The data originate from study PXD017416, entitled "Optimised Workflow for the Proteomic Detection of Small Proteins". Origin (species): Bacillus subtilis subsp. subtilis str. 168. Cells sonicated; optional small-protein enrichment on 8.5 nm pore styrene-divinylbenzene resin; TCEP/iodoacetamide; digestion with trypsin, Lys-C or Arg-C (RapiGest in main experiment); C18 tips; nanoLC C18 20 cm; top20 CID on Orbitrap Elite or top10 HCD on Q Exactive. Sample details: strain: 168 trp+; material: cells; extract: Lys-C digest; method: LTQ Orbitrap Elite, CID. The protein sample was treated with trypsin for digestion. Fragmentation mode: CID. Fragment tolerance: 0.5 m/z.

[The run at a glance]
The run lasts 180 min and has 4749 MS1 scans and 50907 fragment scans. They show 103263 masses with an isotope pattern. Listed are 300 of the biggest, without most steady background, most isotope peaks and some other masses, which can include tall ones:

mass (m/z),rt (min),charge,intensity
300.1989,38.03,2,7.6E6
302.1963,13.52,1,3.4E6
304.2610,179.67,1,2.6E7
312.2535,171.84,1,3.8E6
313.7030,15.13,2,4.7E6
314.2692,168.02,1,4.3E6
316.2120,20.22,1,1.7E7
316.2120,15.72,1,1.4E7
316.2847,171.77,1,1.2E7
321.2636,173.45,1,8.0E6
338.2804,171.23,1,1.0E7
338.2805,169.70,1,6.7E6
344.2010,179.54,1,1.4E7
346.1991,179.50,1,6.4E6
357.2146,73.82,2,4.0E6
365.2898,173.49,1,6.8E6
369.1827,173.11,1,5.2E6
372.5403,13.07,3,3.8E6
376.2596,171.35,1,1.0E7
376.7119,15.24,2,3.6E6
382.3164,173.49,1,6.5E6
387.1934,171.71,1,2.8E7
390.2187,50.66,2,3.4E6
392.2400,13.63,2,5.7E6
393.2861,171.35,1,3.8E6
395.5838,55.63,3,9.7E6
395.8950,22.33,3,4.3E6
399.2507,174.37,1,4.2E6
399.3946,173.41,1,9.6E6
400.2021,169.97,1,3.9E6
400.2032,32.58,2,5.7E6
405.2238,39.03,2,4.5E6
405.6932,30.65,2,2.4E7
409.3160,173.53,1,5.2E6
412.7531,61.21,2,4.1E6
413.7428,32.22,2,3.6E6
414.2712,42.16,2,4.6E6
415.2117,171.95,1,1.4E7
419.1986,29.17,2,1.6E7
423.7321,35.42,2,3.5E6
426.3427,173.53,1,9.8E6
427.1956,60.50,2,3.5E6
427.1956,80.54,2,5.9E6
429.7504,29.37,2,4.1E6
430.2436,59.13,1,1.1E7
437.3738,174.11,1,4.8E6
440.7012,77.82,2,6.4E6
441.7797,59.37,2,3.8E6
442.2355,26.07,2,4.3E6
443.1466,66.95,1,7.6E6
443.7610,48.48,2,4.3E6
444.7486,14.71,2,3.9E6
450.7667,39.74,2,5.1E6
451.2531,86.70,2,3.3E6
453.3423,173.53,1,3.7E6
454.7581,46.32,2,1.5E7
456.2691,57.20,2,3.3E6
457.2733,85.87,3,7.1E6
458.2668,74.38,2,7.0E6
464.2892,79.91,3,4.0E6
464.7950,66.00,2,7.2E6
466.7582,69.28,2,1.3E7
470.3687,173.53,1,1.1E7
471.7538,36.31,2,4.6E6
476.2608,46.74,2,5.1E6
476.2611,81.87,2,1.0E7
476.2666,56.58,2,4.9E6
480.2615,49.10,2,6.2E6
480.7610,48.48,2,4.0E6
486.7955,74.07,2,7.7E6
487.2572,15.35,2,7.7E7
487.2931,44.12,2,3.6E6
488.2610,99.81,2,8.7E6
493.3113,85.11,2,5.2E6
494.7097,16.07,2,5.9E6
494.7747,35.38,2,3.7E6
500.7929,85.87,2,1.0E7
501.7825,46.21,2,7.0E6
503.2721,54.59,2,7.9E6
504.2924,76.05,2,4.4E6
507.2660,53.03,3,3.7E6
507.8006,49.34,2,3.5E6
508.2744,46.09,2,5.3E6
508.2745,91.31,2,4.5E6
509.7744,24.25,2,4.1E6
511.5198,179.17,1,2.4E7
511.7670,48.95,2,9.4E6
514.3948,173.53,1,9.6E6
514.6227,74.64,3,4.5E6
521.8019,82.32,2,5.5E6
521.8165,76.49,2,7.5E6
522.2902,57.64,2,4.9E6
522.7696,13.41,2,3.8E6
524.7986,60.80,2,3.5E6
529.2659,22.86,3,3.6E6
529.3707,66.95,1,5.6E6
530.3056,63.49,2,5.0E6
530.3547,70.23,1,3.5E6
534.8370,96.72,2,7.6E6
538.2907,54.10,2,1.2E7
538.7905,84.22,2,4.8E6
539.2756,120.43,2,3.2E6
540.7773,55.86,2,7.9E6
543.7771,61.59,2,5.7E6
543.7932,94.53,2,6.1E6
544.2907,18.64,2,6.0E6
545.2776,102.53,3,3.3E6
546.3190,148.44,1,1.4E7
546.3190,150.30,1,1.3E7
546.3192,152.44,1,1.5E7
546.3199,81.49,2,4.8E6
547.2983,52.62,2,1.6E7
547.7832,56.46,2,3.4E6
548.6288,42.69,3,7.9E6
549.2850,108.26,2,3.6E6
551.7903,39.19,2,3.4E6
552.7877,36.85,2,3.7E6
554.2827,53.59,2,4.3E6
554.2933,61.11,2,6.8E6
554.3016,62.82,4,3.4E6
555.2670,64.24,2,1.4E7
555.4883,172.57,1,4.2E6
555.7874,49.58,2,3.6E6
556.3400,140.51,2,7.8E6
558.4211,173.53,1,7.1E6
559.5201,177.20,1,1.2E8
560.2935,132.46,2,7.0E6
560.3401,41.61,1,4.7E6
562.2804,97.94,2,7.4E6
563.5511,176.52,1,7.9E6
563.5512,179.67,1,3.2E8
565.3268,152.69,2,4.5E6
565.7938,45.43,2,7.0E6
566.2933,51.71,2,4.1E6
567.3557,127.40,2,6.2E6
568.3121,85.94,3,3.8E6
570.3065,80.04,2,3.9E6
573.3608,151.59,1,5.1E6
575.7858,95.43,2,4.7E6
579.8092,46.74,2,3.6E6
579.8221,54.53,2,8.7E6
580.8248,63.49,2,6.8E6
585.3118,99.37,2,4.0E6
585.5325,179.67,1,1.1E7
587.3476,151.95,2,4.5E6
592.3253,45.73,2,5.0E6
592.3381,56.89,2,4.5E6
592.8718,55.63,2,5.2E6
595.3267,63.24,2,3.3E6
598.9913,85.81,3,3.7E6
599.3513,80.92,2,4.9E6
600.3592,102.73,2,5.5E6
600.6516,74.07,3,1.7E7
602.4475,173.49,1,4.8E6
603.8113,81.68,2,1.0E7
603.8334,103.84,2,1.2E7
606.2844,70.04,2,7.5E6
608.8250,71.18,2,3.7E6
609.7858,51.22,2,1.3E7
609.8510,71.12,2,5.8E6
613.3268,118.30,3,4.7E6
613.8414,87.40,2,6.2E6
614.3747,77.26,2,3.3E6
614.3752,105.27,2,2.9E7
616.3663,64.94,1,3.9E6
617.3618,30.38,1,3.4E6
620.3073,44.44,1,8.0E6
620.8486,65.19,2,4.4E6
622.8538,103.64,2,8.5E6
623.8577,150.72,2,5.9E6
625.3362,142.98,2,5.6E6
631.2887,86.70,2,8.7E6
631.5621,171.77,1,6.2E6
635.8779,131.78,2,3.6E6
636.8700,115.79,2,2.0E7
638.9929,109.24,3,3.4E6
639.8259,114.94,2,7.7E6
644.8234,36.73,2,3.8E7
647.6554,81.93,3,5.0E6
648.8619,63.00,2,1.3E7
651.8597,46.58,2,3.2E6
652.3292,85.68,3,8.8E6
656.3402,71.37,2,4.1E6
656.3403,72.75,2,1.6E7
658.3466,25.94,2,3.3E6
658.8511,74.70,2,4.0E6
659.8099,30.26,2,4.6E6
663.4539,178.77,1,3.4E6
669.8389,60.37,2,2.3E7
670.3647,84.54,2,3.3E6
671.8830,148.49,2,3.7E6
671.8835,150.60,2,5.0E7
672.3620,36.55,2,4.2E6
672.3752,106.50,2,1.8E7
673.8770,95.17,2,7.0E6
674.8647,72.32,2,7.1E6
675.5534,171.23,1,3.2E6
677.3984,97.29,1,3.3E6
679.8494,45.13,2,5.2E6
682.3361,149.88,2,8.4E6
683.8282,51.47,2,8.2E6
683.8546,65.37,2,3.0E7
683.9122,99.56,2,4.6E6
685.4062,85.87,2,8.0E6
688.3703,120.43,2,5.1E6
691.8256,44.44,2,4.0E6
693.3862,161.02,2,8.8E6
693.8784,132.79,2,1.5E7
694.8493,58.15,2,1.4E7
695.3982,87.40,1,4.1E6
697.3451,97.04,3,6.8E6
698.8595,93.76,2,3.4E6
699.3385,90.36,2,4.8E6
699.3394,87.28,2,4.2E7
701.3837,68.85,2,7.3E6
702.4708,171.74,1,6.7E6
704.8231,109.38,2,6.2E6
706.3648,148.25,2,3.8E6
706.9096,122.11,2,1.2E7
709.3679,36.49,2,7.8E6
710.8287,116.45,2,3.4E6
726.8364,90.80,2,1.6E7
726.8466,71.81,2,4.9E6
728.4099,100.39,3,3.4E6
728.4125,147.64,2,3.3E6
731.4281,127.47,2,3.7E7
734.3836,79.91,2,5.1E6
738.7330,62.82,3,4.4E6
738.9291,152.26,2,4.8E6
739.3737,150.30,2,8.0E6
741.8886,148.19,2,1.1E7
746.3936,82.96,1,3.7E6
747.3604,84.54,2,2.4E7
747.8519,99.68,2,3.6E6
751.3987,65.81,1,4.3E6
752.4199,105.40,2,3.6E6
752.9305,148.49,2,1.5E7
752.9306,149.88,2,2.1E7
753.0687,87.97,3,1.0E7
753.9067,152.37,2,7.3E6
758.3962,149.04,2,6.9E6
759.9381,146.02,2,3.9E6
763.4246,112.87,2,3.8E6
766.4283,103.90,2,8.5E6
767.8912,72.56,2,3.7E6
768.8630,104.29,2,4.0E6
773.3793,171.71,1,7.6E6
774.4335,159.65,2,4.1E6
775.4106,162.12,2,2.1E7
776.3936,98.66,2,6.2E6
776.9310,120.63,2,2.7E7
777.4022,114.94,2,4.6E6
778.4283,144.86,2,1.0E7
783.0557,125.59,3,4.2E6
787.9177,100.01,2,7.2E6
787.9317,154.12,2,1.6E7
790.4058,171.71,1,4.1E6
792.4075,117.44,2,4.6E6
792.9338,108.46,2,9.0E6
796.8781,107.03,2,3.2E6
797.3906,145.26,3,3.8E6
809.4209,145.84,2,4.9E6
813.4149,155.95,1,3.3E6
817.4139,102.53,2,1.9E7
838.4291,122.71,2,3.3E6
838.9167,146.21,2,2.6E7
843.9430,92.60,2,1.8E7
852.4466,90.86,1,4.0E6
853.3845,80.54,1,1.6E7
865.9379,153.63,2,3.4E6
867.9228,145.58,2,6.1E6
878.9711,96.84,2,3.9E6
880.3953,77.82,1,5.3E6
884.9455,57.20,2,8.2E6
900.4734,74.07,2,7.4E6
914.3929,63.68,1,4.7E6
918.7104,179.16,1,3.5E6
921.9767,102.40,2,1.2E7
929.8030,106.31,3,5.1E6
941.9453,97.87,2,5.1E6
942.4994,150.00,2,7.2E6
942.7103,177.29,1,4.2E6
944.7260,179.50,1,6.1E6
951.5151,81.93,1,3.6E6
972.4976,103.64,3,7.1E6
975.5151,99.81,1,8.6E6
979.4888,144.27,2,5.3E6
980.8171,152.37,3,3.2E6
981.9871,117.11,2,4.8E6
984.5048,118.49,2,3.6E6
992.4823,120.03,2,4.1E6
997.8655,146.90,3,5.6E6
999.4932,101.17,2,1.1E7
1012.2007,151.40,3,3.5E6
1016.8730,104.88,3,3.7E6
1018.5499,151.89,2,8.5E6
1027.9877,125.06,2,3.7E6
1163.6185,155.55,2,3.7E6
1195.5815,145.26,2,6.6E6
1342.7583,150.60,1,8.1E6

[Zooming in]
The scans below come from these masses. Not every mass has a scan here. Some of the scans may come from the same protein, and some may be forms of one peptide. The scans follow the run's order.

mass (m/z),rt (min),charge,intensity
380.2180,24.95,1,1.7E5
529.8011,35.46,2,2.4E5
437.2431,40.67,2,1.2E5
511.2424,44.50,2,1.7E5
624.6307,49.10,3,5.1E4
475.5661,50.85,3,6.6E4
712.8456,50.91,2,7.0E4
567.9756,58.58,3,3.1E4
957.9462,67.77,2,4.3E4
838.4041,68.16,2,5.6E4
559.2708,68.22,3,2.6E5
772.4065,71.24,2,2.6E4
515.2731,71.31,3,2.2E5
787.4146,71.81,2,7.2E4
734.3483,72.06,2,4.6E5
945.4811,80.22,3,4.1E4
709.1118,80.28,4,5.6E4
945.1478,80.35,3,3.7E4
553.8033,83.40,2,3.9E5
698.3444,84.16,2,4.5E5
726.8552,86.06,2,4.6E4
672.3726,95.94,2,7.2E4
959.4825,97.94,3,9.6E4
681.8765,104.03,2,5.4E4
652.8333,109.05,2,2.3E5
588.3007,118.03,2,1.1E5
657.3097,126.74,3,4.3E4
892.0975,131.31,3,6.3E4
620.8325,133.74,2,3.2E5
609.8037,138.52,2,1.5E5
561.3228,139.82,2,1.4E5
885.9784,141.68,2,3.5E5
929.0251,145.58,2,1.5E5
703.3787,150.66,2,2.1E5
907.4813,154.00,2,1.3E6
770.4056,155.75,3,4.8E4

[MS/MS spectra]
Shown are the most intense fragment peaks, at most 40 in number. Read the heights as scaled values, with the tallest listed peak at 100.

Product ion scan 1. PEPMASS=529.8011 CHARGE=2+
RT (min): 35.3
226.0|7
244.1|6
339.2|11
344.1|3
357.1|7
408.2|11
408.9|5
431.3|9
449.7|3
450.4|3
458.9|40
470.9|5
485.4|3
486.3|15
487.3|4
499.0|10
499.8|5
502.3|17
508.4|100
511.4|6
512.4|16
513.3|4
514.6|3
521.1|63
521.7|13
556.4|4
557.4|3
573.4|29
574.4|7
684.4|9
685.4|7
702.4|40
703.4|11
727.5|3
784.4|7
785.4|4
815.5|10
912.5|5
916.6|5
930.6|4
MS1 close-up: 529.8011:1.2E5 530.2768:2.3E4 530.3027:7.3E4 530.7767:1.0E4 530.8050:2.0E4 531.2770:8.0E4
Best candidate: [+43.0058]-VTIEAARQK (strong)
Peak identities: p-H2O++ = 521.1, y6 = 702.4, y8++ = 458.9, y5 = 573.4, y4 = 502.3, b4 = 486.3, b3-H2O = 339.2, y6 13C = 703.4, y7++ = 408.2, y7 = 815.5, y6-H2O = 684.4, y3 = 431.3, b7 = 784.4, b3 = 357.1, y5 13C = 574.4, b2 = 244.1, b8 = 912.5, y8 = 916.6, b4 13C = 487.3, b7 13C = 785.4, y5-NH3 = 556.4, y4-NH3 = 485.4

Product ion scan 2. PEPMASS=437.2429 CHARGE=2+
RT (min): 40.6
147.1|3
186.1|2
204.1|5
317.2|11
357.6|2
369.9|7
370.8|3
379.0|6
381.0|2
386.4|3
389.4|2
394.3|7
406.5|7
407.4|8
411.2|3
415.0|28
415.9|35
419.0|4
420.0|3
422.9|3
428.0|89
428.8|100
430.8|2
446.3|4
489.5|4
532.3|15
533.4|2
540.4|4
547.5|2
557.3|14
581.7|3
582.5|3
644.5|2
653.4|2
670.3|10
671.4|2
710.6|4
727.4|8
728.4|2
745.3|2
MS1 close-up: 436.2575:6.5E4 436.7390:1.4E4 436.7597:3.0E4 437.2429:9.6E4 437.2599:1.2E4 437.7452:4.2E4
Best candidate: [+43.0058]-RLDEIGK (strong)
Peak identities: p-H2O++ = 428.0, b4 = 557.3, y3 = 317.2, b5 = 670.3, b6 = 727.4, y2 = 204.1, y4 = 446.3, y1 = 147.1, b3-NH3 = 411.2, b5 13C = 671.4, b6 13C = 728.4, y2-H2O = 186.1

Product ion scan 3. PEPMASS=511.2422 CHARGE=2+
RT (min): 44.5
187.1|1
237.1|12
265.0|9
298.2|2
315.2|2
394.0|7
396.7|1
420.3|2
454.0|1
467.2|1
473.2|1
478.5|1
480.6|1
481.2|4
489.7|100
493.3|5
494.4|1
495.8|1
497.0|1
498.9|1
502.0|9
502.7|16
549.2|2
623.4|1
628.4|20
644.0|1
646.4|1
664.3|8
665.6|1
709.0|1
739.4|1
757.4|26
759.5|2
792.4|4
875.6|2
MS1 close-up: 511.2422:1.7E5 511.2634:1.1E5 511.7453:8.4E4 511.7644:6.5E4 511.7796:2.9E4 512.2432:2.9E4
Best candidate: [+43.0058]-WKDEAAMK (weak)
Peak identities: p-H2O++ = 502.0, y6 = 664.3, y7 = 792.4

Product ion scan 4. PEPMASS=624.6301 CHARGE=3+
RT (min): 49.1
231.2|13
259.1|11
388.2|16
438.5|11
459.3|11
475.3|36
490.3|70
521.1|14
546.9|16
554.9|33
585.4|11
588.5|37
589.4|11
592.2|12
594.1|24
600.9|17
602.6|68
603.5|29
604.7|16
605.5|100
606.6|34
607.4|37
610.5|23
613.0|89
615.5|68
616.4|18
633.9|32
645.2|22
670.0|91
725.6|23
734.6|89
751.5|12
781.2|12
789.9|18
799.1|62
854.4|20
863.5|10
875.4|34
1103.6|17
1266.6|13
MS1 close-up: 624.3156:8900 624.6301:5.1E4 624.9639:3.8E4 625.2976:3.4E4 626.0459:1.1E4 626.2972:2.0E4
Best candidate: QFEEETEGGNYITARK (very strong)
Peak identities: y11++ = 605.5, y12++ = 670.0, y13++ = 734.6, y9++ = 490.3, y14++ = 799.1, y5 = 588.5, y4 = 475.3, b7-H2O = 875.4, y10++ = 554.9, b11-H2O++ = 633.9, y13-H2O++ = 725.6, b5-H2O = 645.2, b15-H2O++ = 854.4, y14-H2O++ = 789.9, b3-NH3 = 388.2, y6 = 751.5, y5 13C = 589.4, b2-NH3 = 259.1, b15++ or y15-H2O++ = 863.5

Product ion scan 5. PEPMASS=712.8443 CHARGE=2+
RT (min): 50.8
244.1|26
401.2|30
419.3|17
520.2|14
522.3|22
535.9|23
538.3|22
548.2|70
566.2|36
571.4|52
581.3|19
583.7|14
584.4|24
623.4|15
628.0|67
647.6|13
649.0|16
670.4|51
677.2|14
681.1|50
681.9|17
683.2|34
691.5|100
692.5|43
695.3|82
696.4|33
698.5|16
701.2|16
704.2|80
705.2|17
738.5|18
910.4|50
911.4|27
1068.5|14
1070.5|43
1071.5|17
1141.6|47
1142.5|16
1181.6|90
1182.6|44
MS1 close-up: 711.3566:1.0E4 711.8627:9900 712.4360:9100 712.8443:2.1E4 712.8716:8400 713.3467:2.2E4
Best candidate: GIIAC[+57.0215]GDDEHLPK (very strong)
Peak identities: b11 = 1181.6, p-H2O++ = 704.2, y11++ = 628.0, y10++ = 571.4, y8 = 910.4, y10 = 1141.6, b11 13C = 1182.6, y9 = 1070.5, y8 13C = 911.4, y2 = 244.1, y9++ = 535.9, y6 = 738.5, y9 13C = 1071.5, y10 13C = 1142.5, y5 = 623.4, b10 = 1068.5

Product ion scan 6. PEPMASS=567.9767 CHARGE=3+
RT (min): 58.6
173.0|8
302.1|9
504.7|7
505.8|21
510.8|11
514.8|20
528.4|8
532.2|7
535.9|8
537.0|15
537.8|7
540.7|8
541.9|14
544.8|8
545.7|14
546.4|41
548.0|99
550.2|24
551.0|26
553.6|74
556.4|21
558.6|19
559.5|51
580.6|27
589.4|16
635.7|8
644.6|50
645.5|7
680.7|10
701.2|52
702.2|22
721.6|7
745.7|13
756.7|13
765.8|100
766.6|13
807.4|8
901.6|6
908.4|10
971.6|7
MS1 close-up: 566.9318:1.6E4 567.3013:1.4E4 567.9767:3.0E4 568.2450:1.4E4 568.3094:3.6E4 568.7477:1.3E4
Best candidate: [+43.0058]-EELQARETLSNLKK (strong)
Peak identities: y13++ = 765.8, y12++ = 701.2, y11++ = 644.6, y10++ = 580.6, y5 = 589.4, y13+++ = 510.8, b2 = 302.1, y9++ = 544.8, b1 = 173.0, y9-H2O++ = 535.9, y13-H2O+++ = 504.7

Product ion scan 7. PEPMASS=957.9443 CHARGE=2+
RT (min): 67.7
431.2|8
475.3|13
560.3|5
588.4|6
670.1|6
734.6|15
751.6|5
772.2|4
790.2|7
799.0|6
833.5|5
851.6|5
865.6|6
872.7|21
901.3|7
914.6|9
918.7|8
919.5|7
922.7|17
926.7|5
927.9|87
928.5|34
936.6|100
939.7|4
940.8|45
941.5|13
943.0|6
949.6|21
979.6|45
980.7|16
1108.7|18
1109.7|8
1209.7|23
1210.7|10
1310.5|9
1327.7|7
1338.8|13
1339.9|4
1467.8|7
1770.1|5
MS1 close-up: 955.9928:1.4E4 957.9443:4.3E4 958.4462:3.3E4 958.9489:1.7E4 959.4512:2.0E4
Compared with scan 4, the neutral mass is about 43.01 Da heavier. Shared peaks include scan 4's y4, y5, y6, y12++, y13++ and y14++.
Best candidate: [+43.0058]-QFEEETEGGNYITARK (moderate)
Peak identities: b7 = 936.6, y9 = 979.6, y11 = 1209.7, y15++ = 872.7, y10 = 1108.7, y8 = 922.7, y9 13C = 980.7, y13++ = 734.6, y12 = 1338.8, y4 = 475.3, y11 13C = 1210.7, b11-NH3 = 1310.5, b3-NH3 = 431.2, y10 13C = 1109.7, y13 = 1467.8, b11 = 1327.7, y14++ = 799.0, y5 = 588.4, y7 = 865.6, y12++ = 670.1, y6 = 751.6, b4-NH3 = 560.3, y12 13C = 1339.9

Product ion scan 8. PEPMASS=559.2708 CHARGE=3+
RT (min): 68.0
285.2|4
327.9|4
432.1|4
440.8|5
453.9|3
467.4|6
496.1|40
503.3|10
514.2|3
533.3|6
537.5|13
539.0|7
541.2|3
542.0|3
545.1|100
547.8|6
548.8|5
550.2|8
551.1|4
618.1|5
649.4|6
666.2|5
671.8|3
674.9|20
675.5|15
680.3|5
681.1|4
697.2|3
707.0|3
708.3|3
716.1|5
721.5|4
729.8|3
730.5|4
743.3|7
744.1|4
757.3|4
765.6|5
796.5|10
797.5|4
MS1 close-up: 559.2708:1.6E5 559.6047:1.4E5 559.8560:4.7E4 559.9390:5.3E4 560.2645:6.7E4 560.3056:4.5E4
Best candidate: [+43.0058]-FHNETAHFQGFVAK (strong)
Peak identities: y13+++ = 496.1, y12++ = 674.9, y7 = 796.5, y8++ = 467.4, y6 = 649.4, b11++ = 680.3, y11++ = 618.1, b7++ = 440.8, y7 13C = 797.5

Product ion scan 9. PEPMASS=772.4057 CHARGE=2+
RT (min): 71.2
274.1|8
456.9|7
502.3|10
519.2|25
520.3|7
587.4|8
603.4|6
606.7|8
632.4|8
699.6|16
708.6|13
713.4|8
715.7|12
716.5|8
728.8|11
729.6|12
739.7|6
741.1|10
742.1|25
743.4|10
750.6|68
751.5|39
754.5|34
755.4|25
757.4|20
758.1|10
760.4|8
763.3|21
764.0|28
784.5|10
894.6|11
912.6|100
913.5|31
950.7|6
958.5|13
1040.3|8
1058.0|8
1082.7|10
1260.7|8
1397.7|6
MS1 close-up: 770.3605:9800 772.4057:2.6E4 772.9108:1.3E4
Best candidate: [+43.0058]-AMSEGIPVIRYHK (strong)
Peak identities: y7 = 912.6, y7 13C = 913.5, b5 = 519.2, p-H2O++ = 763.3, b12++ = 699.6, y12++ = 715.7, y9 = 1082.7, y5 = 716.5, b6 = 632.4, b11 = 1260.7, y7++ = 456.9, b5 13C = 520.3, y4 = 603.4, b12 = 1397.7

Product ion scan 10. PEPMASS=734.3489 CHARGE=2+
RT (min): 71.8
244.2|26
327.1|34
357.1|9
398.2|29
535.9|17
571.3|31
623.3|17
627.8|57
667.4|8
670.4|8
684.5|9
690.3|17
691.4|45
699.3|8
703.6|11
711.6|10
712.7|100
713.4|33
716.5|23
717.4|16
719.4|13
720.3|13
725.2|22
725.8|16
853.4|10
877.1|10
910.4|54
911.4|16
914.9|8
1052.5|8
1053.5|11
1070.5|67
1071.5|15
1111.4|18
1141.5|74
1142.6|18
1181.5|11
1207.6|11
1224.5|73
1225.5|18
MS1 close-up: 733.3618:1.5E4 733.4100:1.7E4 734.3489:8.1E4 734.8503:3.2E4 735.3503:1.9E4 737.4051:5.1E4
Relative to scan 5, the neutral mass is about 43.01 Da heavier. The peaks in common include that scan's y2, y5, y8, y9, y9++, y10, y10++ and y11++. Shifted by that mass: that scan's b10 to 1111.4, b11 to 1224.5.
Best candidate: [+43.0058]-GIIAC[+57.0215]GDDEHLPK (strong)
Peak identities: y10 = 1141.5, b11 = 1224.5, y9 = 1070.5, y11++ = 627.8, y8 = 910.4, b3 = 327.1, y10++ = 571.3, b4 = 398.2, y2 = 244.2, p-H2O++ = 725.2, b11 13C = 1225.5, b10 = 1111.4, y10 13C = 1142.6, y5 = 623.3, y9++ = 535.9, y8 13C = 911.4, y9 13C = 1071.5, y6-H2O = 720.3, y7 = 853.4, y3 = 357.1, y12++ = 684.5, y9-H2O = 1052.5

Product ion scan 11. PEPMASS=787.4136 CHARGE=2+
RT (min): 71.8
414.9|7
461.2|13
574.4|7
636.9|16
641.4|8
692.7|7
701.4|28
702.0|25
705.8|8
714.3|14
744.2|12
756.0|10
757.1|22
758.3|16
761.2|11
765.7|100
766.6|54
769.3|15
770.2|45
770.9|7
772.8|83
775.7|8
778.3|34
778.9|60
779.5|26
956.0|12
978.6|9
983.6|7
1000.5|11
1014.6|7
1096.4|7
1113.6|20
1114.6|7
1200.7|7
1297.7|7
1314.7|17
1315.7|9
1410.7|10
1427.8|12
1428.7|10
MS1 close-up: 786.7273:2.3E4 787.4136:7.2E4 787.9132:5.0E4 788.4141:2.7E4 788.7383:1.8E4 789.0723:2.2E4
Against scan 6, this peptide measures about 128.10 Da lighter. Shifted by that mass, divided by the ion's charge: scan 6's y5 to 461.2 (y4 here), y12++ to 636.9 (y11++ here), y13++ to 701.4 (y12++ here).
Best candidate: [+43.0058]-EELQARETLSNLK (strong)
Peak identities: b6 = 770.2, p-H2O++ = 778.3, y12++ = 701.4, b9 = 1113.6, b11 = 1314.7, y11++ = 636.9, y4 = 461.2, b12 = 1427.8, b8 = 1000.5, b12-NH3 = 1410.7, b12 13C = 1428.7, b11 13C = 1315.7, y5 = 574.4, b9-NH3 = 1096.4, b11-NH3 = 1297.7, y9-NH3 = 1014.6, b9 13C = 1114.6, b8-NH3 = 983.6, b10 = 1200.7

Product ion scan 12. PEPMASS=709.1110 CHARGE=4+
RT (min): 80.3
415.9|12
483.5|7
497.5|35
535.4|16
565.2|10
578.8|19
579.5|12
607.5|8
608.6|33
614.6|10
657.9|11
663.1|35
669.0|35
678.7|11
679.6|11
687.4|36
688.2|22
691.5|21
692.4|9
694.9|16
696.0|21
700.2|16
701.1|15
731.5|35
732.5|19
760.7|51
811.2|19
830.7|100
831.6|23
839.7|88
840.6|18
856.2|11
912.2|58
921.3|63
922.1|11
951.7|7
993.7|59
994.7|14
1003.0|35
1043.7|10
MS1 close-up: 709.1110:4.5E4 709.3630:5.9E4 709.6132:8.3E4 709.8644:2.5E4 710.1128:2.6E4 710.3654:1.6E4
Best candidate: IHANVPVVYYGTGEENDFQARNIVK (strong)
Peak identities: b8 = 830.7, y15++ = 839.7, y16++ = 921.3, b9 = 993.7, y13++ = 760.7, b7 = 731.5, y17+++ = 669.0, b9++ = 497.5, b8 13C = 831.6, y14++ = 811.2, b7 13C = 732.5, b5 = 535.4, b9 13C = 994.7, b8++ = 415.9, b12++ = 657.9, y16+++ or b6-H2O = 614.6, b11++ = 607.5

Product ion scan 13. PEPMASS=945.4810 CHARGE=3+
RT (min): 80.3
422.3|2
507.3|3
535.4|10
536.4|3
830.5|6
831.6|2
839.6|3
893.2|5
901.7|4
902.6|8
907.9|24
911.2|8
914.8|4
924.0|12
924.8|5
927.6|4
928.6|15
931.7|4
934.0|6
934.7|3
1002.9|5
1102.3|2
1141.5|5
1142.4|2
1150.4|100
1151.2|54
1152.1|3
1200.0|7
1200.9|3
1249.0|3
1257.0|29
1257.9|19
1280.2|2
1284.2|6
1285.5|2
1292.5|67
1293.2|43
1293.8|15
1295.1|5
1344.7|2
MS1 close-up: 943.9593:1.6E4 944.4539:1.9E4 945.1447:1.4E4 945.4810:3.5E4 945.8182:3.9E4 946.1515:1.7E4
Best candidate: IHANVPVVYYGTGEENDFQARN[+0.9840]IVK (weak); else IHANVPVVYYGTGEEN[+0.9840]DFQARNIVK (very weak); else IHANVPVVYYGTGEENDFQ[+0.9840]ARNIVK (very weak)
Peak identities (top candidate): y20++ = 1150.4, y23++ = 1292.5, y22++ = 1257.0, y24+++ = 907.9, b5 = 535.4, y21++ = 1200.0, b8 = 830.5, y17++ = 1002.9, b23++ = 1295.1, b5 13C = 536.4, b24++ = 1344.7, b8 13C = 831.6, y19++ = 1102.3

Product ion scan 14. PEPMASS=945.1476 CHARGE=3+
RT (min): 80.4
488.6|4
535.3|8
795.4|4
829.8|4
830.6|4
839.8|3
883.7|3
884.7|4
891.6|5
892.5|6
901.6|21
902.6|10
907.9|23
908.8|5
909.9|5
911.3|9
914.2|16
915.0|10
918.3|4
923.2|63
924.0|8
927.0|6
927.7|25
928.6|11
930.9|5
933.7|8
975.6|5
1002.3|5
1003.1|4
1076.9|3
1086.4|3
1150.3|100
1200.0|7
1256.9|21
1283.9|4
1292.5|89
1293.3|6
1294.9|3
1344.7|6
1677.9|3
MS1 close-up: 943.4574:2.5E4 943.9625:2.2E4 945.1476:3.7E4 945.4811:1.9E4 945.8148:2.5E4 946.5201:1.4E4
Best candidate: IHANVPVVYYGTGEENDFQARNIVK (strong)
Peak identities: y20++ = 1150.3, y23++ = 1292.5, y24+++ = 907.9, y22++ = 1256.9, y24-H2O+++ = 901.6, b5 = 535.3, y21++ = 1200.0, y17++ = 1002.3, y15 = 1677.9, b23++ = 1294.9

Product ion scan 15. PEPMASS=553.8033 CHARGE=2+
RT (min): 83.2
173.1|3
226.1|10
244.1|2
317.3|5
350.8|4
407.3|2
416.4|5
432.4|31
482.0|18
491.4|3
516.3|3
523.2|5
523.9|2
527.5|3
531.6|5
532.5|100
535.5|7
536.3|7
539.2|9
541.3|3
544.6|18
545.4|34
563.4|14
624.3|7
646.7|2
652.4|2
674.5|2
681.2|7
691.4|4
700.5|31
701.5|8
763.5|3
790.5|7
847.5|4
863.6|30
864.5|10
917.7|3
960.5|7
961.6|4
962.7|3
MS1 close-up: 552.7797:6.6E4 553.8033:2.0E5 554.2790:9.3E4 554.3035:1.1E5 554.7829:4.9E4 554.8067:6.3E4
Best candidate: [+43.0058]-TVYHFVGIK (strong)
Peak identities: y6 = 700.5, y7++ = 432.4, y7 = 863.6, y8++ = 482.0, y5 = 563.4, y7 13C = 864.5, b2-H2O = 226.1, y6 13C = 701.5, b8 = 960.5, b6 = 790.5, y4 = 416.4, y3 = 317.3, b5 = 691.4, b7 = 847.5, y6++ = 350.8, b8 13C = 961.6, a4 = 516.3, b3 = 407.3, b2 = 244.1

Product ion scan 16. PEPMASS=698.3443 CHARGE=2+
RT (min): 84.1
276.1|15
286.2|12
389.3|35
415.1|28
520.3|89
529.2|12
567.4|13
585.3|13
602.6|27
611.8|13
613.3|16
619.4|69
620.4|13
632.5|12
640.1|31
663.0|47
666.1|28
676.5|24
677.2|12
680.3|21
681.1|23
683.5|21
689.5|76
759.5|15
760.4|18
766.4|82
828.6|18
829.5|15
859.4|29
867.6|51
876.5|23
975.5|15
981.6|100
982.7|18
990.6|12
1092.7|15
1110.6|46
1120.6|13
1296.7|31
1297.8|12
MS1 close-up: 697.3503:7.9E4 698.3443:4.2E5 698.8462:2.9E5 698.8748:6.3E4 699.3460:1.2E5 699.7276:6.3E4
Best candidate: VGEENTFVMLEK (very strong)
Peak identities: y8 = 981.6, y4 = 520.3, y6 = 766.4, p-H2O++ = 689.5, y5 = 619.4, y7 = 867.6, y9 = 1110.6, y3 = 389.3, y11 = 1296.7, b8-NH3 = 859.4, b4 = 415.1, b8 = 876.5, b7-NH3 = 760.4, y8 13C = 982.7, b6-NH3 = 613.3, y2 = 276.1, b7-H2O = 759.5, b10 = 1120.6, y5 13C = 620.4, y11 13C = 1297.8, b5 = 529.2, b3 = 286.2

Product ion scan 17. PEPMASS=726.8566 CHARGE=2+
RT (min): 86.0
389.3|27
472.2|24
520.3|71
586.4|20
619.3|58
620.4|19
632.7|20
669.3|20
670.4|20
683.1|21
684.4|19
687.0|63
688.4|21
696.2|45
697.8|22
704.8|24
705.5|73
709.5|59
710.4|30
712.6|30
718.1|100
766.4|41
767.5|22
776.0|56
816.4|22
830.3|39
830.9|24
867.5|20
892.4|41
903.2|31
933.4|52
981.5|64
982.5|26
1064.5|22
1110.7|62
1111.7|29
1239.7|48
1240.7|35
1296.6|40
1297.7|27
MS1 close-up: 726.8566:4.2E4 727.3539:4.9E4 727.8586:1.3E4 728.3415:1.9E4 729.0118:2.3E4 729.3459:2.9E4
Against scan 16, the neutral mass is about 57.02 Da heavier. Recurring here: scan 16's y3, y4, y5, y6, y7, y8, y9 and y11. Moved by the same mass: that scan's b4 to 472.2, b5 to 586.4, b8 to 933.4.
Best candidate: [+57.0215]-VGEENTFVMLEK (moderate)
Peak identities: p-H2O++ = 718.1, y4 = 520.3, y8 = 981.5, y9 = 1110.7, y5 = 619.3, b8 = 933.4, y10 = 1239.7, y6 = 766.4, y11 = 1296.6, y10 13C = 1240.7, y9 13C = 1111.7, y11 13C = 1297.7, y3 = 389.3, y8 13C = 982.5, b4 = 472.2, b7-H2O = 816.4, b9 = 1064.5, y6 13C = 767.5, b5 = 586.4, b6-H2O = 669.3, y7 = 867.5, y5 13C = 620.4

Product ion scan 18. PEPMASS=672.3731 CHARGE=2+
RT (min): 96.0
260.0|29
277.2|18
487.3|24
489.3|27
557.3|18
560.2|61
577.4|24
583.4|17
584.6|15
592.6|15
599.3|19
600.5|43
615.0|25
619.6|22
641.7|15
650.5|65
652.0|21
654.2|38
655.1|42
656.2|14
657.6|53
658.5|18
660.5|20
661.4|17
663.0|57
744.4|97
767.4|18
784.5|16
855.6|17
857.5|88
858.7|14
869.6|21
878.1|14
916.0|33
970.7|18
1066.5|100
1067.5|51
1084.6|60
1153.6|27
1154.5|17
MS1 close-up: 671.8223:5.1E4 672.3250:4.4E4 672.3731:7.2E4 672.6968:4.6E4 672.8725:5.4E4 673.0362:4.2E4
Best candidate: MQNLLAIANEVK (very strong)
Peak identities: y7 = 744.4, y8 = 857.5, y5 = 560.2, y10 = 1084.6, p-H2O++ = 663.0, b2 = 260.0, y4 = 489.3, b4 = 487.3, b7-NH3 = 767.4, y9 = 970.7, b8 = 855.6, b5-NH3 = 583.4, b7 = 784.5, y8 13C = 858.7

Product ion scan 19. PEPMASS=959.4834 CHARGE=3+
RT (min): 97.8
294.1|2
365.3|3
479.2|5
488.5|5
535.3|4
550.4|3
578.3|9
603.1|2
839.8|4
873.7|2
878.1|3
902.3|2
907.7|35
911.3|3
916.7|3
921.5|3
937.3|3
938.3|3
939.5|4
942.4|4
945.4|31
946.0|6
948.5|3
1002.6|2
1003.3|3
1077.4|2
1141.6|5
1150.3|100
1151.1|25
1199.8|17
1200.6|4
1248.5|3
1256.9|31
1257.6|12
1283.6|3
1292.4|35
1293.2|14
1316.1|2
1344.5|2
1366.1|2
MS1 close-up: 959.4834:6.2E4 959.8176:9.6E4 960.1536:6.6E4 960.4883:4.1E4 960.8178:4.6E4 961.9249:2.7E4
Best candidate: [+43.0058]-IHANVPVVYYGTGEENDFQARNIVK (very weak)
Peak identities: y20++ = 1150.3, y23++ = 1292.4, y24+++ = 907.7, y22++ = 1256.9, y21++ or b10 = 1199.8, b5 = 578.3, b4 = 479.2, y15++ = 839.8, b17-H2O++ = 942.4, b3 = 365.3, a5 = 550.4, b2 = 294.1, y17++ = 1002.6, b8 = 873.7, b23++ = 1316.1, b24++ = 1366.1, y10++ = 603.1

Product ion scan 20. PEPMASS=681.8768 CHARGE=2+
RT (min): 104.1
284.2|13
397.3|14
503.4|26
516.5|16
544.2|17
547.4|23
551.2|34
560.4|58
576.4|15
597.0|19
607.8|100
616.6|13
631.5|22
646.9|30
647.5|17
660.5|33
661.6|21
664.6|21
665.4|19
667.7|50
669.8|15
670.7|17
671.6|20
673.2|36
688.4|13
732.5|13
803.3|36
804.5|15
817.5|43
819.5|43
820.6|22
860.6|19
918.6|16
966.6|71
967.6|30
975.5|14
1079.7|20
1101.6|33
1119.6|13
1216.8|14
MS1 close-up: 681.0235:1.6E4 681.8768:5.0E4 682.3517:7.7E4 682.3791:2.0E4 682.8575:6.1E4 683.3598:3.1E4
Best candidate: AVLIFMGAGDIQK (very strong)
Peak identities: y9 = 966.6, y5 = 560.4, y8 = 819.5, p-H2O++ = 673.2, y9 13C = 967.6, y4 = 503.4, y8 13C = 820.6, y6 = 631.5, y10 = 1079.7, b9 = 860.6, y11++ = 597.0, a5 = 516.5, b12 = 1216.8, b4 = 397.3, b10 = 975.5, b7 = 732.5, b3 = 284.2, y7 = 688.4

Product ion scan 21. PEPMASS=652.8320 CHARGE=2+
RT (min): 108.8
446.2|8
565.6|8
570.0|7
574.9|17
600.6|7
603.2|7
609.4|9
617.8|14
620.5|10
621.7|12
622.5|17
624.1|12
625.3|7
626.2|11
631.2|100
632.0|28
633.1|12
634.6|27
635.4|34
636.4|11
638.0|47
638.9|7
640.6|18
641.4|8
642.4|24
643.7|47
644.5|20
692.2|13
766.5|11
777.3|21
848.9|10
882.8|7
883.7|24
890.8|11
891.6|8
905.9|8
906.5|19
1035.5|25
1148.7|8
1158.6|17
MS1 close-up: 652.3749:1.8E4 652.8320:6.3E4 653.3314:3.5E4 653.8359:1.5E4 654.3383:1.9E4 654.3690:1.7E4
Best candidate: [+43.0058]-LIEEDDTSVLK (strong)
Peak identities: p-H2O++ = 643.7, y9 = 1035.5, y7 = 777.3, y8 = 906.5, b10 = 1158.6, y10++ = 574.9, y10 = 1148.7, y4 = 446.2

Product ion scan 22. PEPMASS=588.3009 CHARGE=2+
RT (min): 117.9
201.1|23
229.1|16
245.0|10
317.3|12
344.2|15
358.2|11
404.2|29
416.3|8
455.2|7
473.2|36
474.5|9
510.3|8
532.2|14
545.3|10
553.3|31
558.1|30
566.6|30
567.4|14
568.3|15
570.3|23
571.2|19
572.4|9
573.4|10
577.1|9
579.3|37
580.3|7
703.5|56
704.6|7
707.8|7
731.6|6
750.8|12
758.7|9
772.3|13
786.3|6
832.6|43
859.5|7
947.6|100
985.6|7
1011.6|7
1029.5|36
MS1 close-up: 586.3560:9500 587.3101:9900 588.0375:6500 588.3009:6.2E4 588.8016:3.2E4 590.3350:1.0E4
Best candidate: DLDEIWSGIK (very strong)
Peak identities: y8 = 947.6, y6 = 703.5, y7 = 832.6, p-H2O++ = 579.3, b4 = 473.2, b9 = 1029.5, y4 = 404.2, a2 = 201.1, b2 = 229.1, b3 = 344.2, b5-H2O = 568.3, b6 = 772.3, y3 = 317.3, y5-NH3 = 573.4, y8++ = 474.5, b9-H2O = 1011.6, b7 = 859.5, b4-H2O = 455.2, y6 13C = 704.6

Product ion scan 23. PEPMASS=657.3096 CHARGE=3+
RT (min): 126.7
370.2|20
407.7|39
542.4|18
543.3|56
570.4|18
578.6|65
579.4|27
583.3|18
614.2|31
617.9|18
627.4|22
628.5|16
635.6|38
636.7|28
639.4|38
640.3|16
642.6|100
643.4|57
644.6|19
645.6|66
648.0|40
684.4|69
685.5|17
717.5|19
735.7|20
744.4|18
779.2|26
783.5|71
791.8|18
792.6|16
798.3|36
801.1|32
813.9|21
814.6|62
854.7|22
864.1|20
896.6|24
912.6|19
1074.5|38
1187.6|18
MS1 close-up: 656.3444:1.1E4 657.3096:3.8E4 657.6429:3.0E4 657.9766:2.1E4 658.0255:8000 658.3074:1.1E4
Best candidate: [+43.0058]-WREEWDEIVTAHMPK (moderate)
Peak identities: y7 = 783.5, y6 = 684.4, b7 = 1074.5, b12++ = 798.3, y8 = 896.6, b4-NH3 = 627.4, b13++ = 864.1, b14++ = 912.6, b8 = 1187.6, y5 = 583.3, y6 13C = 685.5

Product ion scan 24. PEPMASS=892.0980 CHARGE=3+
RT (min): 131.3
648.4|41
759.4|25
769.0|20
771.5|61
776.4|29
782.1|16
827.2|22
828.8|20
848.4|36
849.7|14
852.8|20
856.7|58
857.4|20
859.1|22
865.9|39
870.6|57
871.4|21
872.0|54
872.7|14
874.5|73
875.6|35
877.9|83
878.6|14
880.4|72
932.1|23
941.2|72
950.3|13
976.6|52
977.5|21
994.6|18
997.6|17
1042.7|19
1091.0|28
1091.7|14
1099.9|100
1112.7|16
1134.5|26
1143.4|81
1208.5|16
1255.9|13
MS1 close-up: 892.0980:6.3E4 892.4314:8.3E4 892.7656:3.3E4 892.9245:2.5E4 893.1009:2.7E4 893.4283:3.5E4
Best candidate: [+43.0058]-GTGMSPLAQILHDNGYTVQGSDIEK (very weak)
Peak identities: y20++ = 1099.9, y21++ = 1143.4, b18-H2O++ = 941.2, y9 = 976.6, y6 = 648.4, y7 = 776.4, y7-NH3 or b15-H2O++ = 759.4, y24+++ = 859.1, y9 13C = 977.5, y18++ = 994.6, y14++ = 782.1, b11 = 1112.7, y22++ = 1208.5, b18++ or y17-H2O++ = 950.3

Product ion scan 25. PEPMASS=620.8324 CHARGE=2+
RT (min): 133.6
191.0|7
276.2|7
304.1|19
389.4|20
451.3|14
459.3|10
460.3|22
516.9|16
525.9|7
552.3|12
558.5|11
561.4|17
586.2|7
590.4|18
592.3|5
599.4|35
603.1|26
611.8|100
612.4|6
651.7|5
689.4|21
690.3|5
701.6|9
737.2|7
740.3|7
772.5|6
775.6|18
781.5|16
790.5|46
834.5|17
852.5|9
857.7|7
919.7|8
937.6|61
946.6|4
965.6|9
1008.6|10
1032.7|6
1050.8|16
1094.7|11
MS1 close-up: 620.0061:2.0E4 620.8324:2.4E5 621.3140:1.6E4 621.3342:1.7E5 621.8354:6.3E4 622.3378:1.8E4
Best candidate: [+43.0058]-FIFTQTALEK (strong)
Peak identities: p-H2O++ = 611.8, y8 = 937.6, y7 = 790.5, y4 = 460.3, y6 = 689.4, y3 = 389.4, b2 = 304.1, y5 = 561.4, b7-H2O = 834.5, y9-H2O++ = 516.9, y9 = 1050.8, b6 = 781.5, b3 = 451.3, b4 = 552.3, b9 = 1094.7, b7 = 852.5, b8 = 965.6, y8-H2O = 919.7, y9++ = 525.9, b1 = 191.0, y7-H2O = 772.5, y9-H2O = 1032.7, y6 13C = 690.3

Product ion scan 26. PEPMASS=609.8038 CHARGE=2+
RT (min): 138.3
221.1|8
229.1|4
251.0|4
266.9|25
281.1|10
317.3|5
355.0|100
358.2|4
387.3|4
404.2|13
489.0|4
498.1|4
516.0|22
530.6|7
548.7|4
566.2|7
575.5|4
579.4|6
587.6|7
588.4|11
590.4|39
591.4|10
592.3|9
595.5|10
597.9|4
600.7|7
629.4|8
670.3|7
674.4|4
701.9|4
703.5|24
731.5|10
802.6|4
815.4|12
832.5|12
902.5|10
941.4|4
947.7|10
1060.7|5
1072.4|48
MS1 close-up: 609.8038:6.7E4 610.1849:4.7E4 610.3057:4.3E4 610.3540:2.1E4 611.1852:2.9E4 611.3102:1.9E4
Against scan 22, the neutral mass is about 43.01 Da heavier. Shared peaks include scan 22's y3, y4, y6 and y7. Shifted by that mass: that scan's b4 to 516.0, b6 to 815.4, b7 to 902.5, b9 to 1072.4.
Best candidate: [+43.0058]-DLDEIWSGIK (strong)
Peak identities: b9 = 1072.4, y5 = 590.4, y6 = 703.5, b4 = 516.0, y4 = 404.2, y7 = 832.5, b6 = 815.4, y5 13C = 591.4, b7 = 902.5, b5 = 629.4, y3 = 317.3, y9 = 1060.7, b8-H2O = 941.4, b4-H2O = 498.1

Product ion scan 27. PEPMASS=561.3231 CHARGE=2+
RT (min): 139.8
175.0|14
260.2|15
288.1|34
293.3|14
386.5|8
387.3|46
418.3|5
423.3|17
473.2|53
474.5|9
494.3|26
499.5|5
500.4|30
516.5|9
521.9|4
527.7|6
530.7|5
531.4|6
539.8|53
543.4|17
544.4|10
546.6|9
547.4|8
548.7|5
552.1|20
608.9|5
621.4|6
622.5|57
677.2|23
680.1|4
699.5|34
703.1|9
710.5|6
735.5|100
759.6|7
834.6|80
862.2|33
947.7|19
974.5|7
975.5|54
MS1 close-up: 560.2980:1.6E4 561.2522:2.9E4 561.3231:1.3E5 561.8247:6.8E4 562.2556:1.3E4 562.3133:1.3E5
Best candidate: [+43.0058]-MIVLQAYIK (strong)
Peak identities: y6 = 735.5, y7 = 834.6, y5 = 622.5, b8 = 975.5, b3 = 387.3, b2 = 288.1, b6 = 699.5, b4 = 500.4, y4 = 494.3, y8 = 947.7, y3 = 423.3, y2 or a2 = 260.2, b1 = 175.0

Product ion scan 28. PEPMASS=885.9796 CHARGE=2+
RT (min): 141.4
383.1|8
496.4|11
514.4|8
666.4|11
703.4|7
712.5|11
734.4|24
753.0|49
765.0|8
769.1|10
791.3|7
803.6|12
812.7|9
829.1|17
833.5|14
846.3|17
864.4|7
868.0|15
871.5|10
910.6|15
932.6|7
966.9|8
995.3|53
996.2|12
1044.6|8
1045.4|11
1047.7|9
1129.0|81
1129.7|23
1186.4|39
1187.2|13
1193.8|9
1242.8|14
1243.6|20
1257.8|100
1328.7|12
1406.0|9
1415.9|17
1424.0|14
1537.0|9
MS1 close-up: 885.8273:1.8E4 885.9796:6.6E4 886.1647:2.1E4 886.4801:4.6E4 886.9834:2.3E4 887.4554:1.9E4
Best candidate: ELLSAPLDVVRTELSE (very strong)
Peak identities: y11 = 1257.8, y6 = 734.4, y13 = 1415.9, a9 = 910.6, y7 = 833.5, b13 = 1424.0, y12 = 1328.7, b5-H2O = 496.4, b13++ = 712.5, b14++ = 769.1, b11 = 1193.8, y9 = 1047.7, b13-H2O = 1406.0, b15++ or y15-H2O++ = 812.7, b14 = 1537.0, b5 = 514.4, y14++ = 765.0, b13-H2O++ = 703.4, y8 = 932.6

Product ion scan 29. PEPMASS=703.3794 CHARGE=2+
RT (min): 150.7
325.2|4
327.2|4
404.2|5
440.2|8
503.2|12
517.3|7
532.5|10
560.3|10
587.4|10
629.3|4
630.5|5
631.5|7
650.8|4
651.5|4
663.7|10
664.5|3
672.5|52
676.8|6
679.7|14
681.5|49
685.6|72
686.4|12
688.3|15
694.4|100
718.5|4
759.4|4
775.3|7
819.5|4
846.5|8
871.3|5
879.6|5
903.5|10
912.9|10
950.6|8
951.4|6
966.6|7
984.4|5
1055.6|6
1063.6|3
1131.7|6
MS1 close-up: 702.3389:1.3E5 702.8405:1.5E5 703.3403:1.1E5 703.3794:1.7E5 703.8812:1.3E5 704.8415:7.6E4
Against scan 20, the neutral mass is about 43.01 Da heavier. The peaks in common include that scan's y4, y5, y6, y7, y8 and y9. Moved by the same mass: scan 20's b3 to 327.2, b4 to 440.2, b7 to 775.3, b9 to 903.5.
Best candidate: [+43.0058]-AVLIFMGAGDIQK (strong)
Peak identities: p-H2O++ = 694.4, y7 = 688.3, y4 = 503.2, y5 = 560.3, b9 = 903.5, b5 = 587.4, b8 = 846.5, b4 = 440.2, y9 = 966.6, y6 = 631.5, b7 = 775.3, b11 = 1131.7, y8 = 819.5, b6 = 718.5, b3 = 327.2

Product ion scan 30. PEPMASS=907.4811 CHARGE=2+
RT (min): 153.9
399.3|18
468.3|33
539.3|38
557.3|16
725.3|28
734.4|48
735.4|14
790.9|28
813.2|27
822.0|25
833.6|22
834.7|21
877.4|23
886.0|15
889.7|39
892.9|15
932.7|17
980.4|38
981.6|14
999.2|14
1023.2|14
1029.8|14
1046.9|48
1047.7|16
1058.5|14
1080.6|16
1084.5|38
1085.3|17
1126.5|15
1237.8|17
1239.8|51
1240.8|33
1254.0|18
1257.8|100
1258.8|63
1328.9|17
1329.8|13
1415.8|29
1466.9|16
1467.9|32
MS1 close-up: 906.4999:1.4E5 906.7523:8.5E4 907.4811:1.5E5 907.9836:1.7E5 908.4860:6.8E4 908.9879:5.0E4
Compared with scan 28, this peptide measures about 43.00 Da heavier. Shared peaks include scan 28's y6, y7, y8, y9, y11, y12 and y13. Shifted by that mass: that scan's b5 to 557.3, b13 to 1466.9.
Best candidate: [+43.0058]-ELLSAPLDVVRTELSE (strong)
Peak identities: y11 = 1257.8, y11 13C = 1258.8, y6 = 734.4, b5-H2O = 539.3, b4-H2O = 468.3, y13 = 1415.8, y15++ = 822.0, y7 = 833.6, b3 = 399.3, y8 = 932.7, y12 = 1328.9, b13 = 1466.9, y9 = 1047.7, b5 = 557.3, b10 = 1080.6, y6 13C = 735.4, y12 13C = 1329.8

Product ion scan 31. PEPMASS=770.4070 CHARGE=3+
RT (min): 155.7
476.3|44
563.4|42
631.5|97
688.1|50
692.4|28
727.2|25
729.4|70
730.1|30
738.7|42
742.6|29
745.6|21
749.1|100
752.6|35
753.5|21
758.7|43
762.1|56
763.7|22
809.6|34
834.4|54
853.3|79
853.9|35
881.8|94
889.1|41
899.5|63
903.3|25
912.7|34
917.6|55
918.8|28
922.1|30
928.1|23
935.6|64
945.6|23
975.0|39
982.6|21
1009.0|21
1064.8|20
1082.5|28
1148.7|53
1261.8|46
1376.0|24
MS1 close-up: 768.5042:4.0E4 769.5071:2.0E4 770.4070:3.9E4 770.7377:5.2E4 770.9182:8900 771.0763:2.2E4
Best candidate: [+43.0058]-ANQVLVHIDDLLTAAESSIEK (weak)
Peak identities: b11++ = 631.5, y9 = 935.6, b17++ = 917.6, y8 = 834.4, b10 = 1148.7, b12++ = 688.1, b11 = 1261.8, y4 = 476.3, y5 = 563.4, b13++ = 738.7, b15++ = 809.6, y6 = 692.4, b20++ = 1082.5, y7 = 763.7, b19-H2O++ or b19-NH3++ = 1009.0, y7-H2O = 745.6

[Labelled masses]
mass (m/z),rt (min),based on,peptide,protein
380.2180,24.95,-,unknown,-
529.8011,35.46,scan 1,[+43.0058]-VTIEAARQK,murC
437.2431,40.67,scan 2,[+43.0058]-RLDEIGK,ezrA (or a close relative)
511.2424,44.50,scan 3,[+43.0058]-WKDEAAMK (only a guess),"ycnE, if the peptide is right"
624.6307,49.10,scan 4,QFEEETEGGNYITARK,ezrA
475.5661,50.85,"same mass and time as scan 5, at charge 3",GIIAC[+57.0215]GDDEHLPK,murC
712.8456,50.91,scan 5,GIIAC[+57.0215]GDDEHLPK,murC
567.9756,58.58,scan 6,[+43.0058]-EELQARETLSNLKK,ezrA
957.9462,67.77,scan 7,[+43.0058]-QFEEETEGGNYITARK (uncertain),"ezrA, if the peptide is right"
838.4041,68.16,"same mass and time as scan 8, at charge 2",[+43.0058]-FHNETAHFQGFVAK,ycnE
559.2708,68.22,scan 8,[+43.0058]-FHNETAHFQGFVAK,ycnE
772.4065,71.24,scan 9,[+43.0058]-AMSEGIPVIRYHK,murC
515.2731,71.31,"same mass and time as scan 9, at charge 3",[+43.0058]-AMSEGIPVIRYHK,murC
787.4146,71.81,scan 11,[+43.0058]-EELQARETLSNLK,ezrA
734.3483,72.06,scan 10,[+43.0058]-GIIAC[+57.0215]GDDEHLPK,murC
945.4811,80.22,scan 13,IHANVPVVYYGTGEENDFQARN[+0.9840]IVK (uncertain),murC
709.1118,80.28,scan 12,IHANVPVVYYGTGEENDFQARNIVK,murC
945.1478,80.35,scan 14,IHANVPVVYYGTGEENDFQARNIVK,murC
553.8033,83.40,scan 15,[+43.0058]-TVYHFVGIK,murC
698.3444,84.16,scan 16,VGEENTFVMLEK,ycnE
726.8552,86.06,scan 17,[+57.0215]-VGEENTFVMLEK (uncertain),"ycnE, if the peptide is right"
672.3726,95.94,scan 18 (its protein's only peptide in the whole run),MQNLLAIANEVK,ydbB (rests on one peptide)
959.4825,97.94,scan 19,[+43.0058]-IHANVPVVYYGTGEENDFQARNIVK (only a guess),"murC, if the peptide is right"
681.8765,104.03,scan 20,AVLIFMGAGDIQK,murC
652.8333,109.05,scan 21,[+43.0058]-LIEEDDTSVLK,murC
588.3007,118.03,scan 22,DLDEIWSGIK,ezrA
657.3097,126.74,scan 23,[+43.0058]-WREEWDEIVTAHMPK (uncertain),"ezrA, if the peptide is right"
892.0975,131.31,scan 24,[+43.0058]-GTGMSPLAQILHDNGYTVQGSDIEK (only a guess),"murC, if the peptide is right"
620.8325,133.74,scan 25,[+43.0058]-FIFTQTALEK,murC
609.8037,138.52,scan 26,[+43.0058]-DLDEIWSGIK,ezrA
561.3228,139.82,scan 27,[+43.0058]-MIVLQAYIK,ycnE
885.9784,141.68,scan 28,ELLSAPLDVVRTELSE,ycnE
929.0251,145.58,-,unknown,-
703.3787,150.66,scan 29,[+43.0058]-AVLIFMGAGDIQK,murC
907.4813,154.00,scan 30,[+43.0058]-ELLSAPLDVVRTELSE,ycnE
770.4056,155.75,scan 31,[+43.0058]-ANQVLVHIDDLLTAAESSIEK (only a guess),"ezrA, if the peptide is right"

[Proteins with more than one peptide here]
- Scans 1, 5, 9, 10, 12, 13, 14, 15, 20, 21, 25 and 29: 8 peptides of UDP-N-acetylmuramate--L-alanine ligase (murC, P40778). These scans cover residues 2-10, 36-45, 80-92, 199-236, 322-330, 395-405 and 410-422 of its 432 residues. Scans 19 and 24 may belong here too.
- Scans 2, 4, 6, 11, 22 and 26: 5 peptides of Septation ring formation regulator EzrA (ezrA, O34894). These scans cover residues 171-196, 355-361 and 411-424 of its 562 residues. 1 of the peptides could also come from a close relative. Scans 7, 23 and 31 may belong here too.
- Scans 8, 16, 27, 28 and 30: 4 peptides of Putative monooxygenase YcnE (ycnE, P94425). These scans cover residues 1-9, 44-55, 64-77 and 80-95 of its 95 residues. Scans 3 and 17 may belong here too.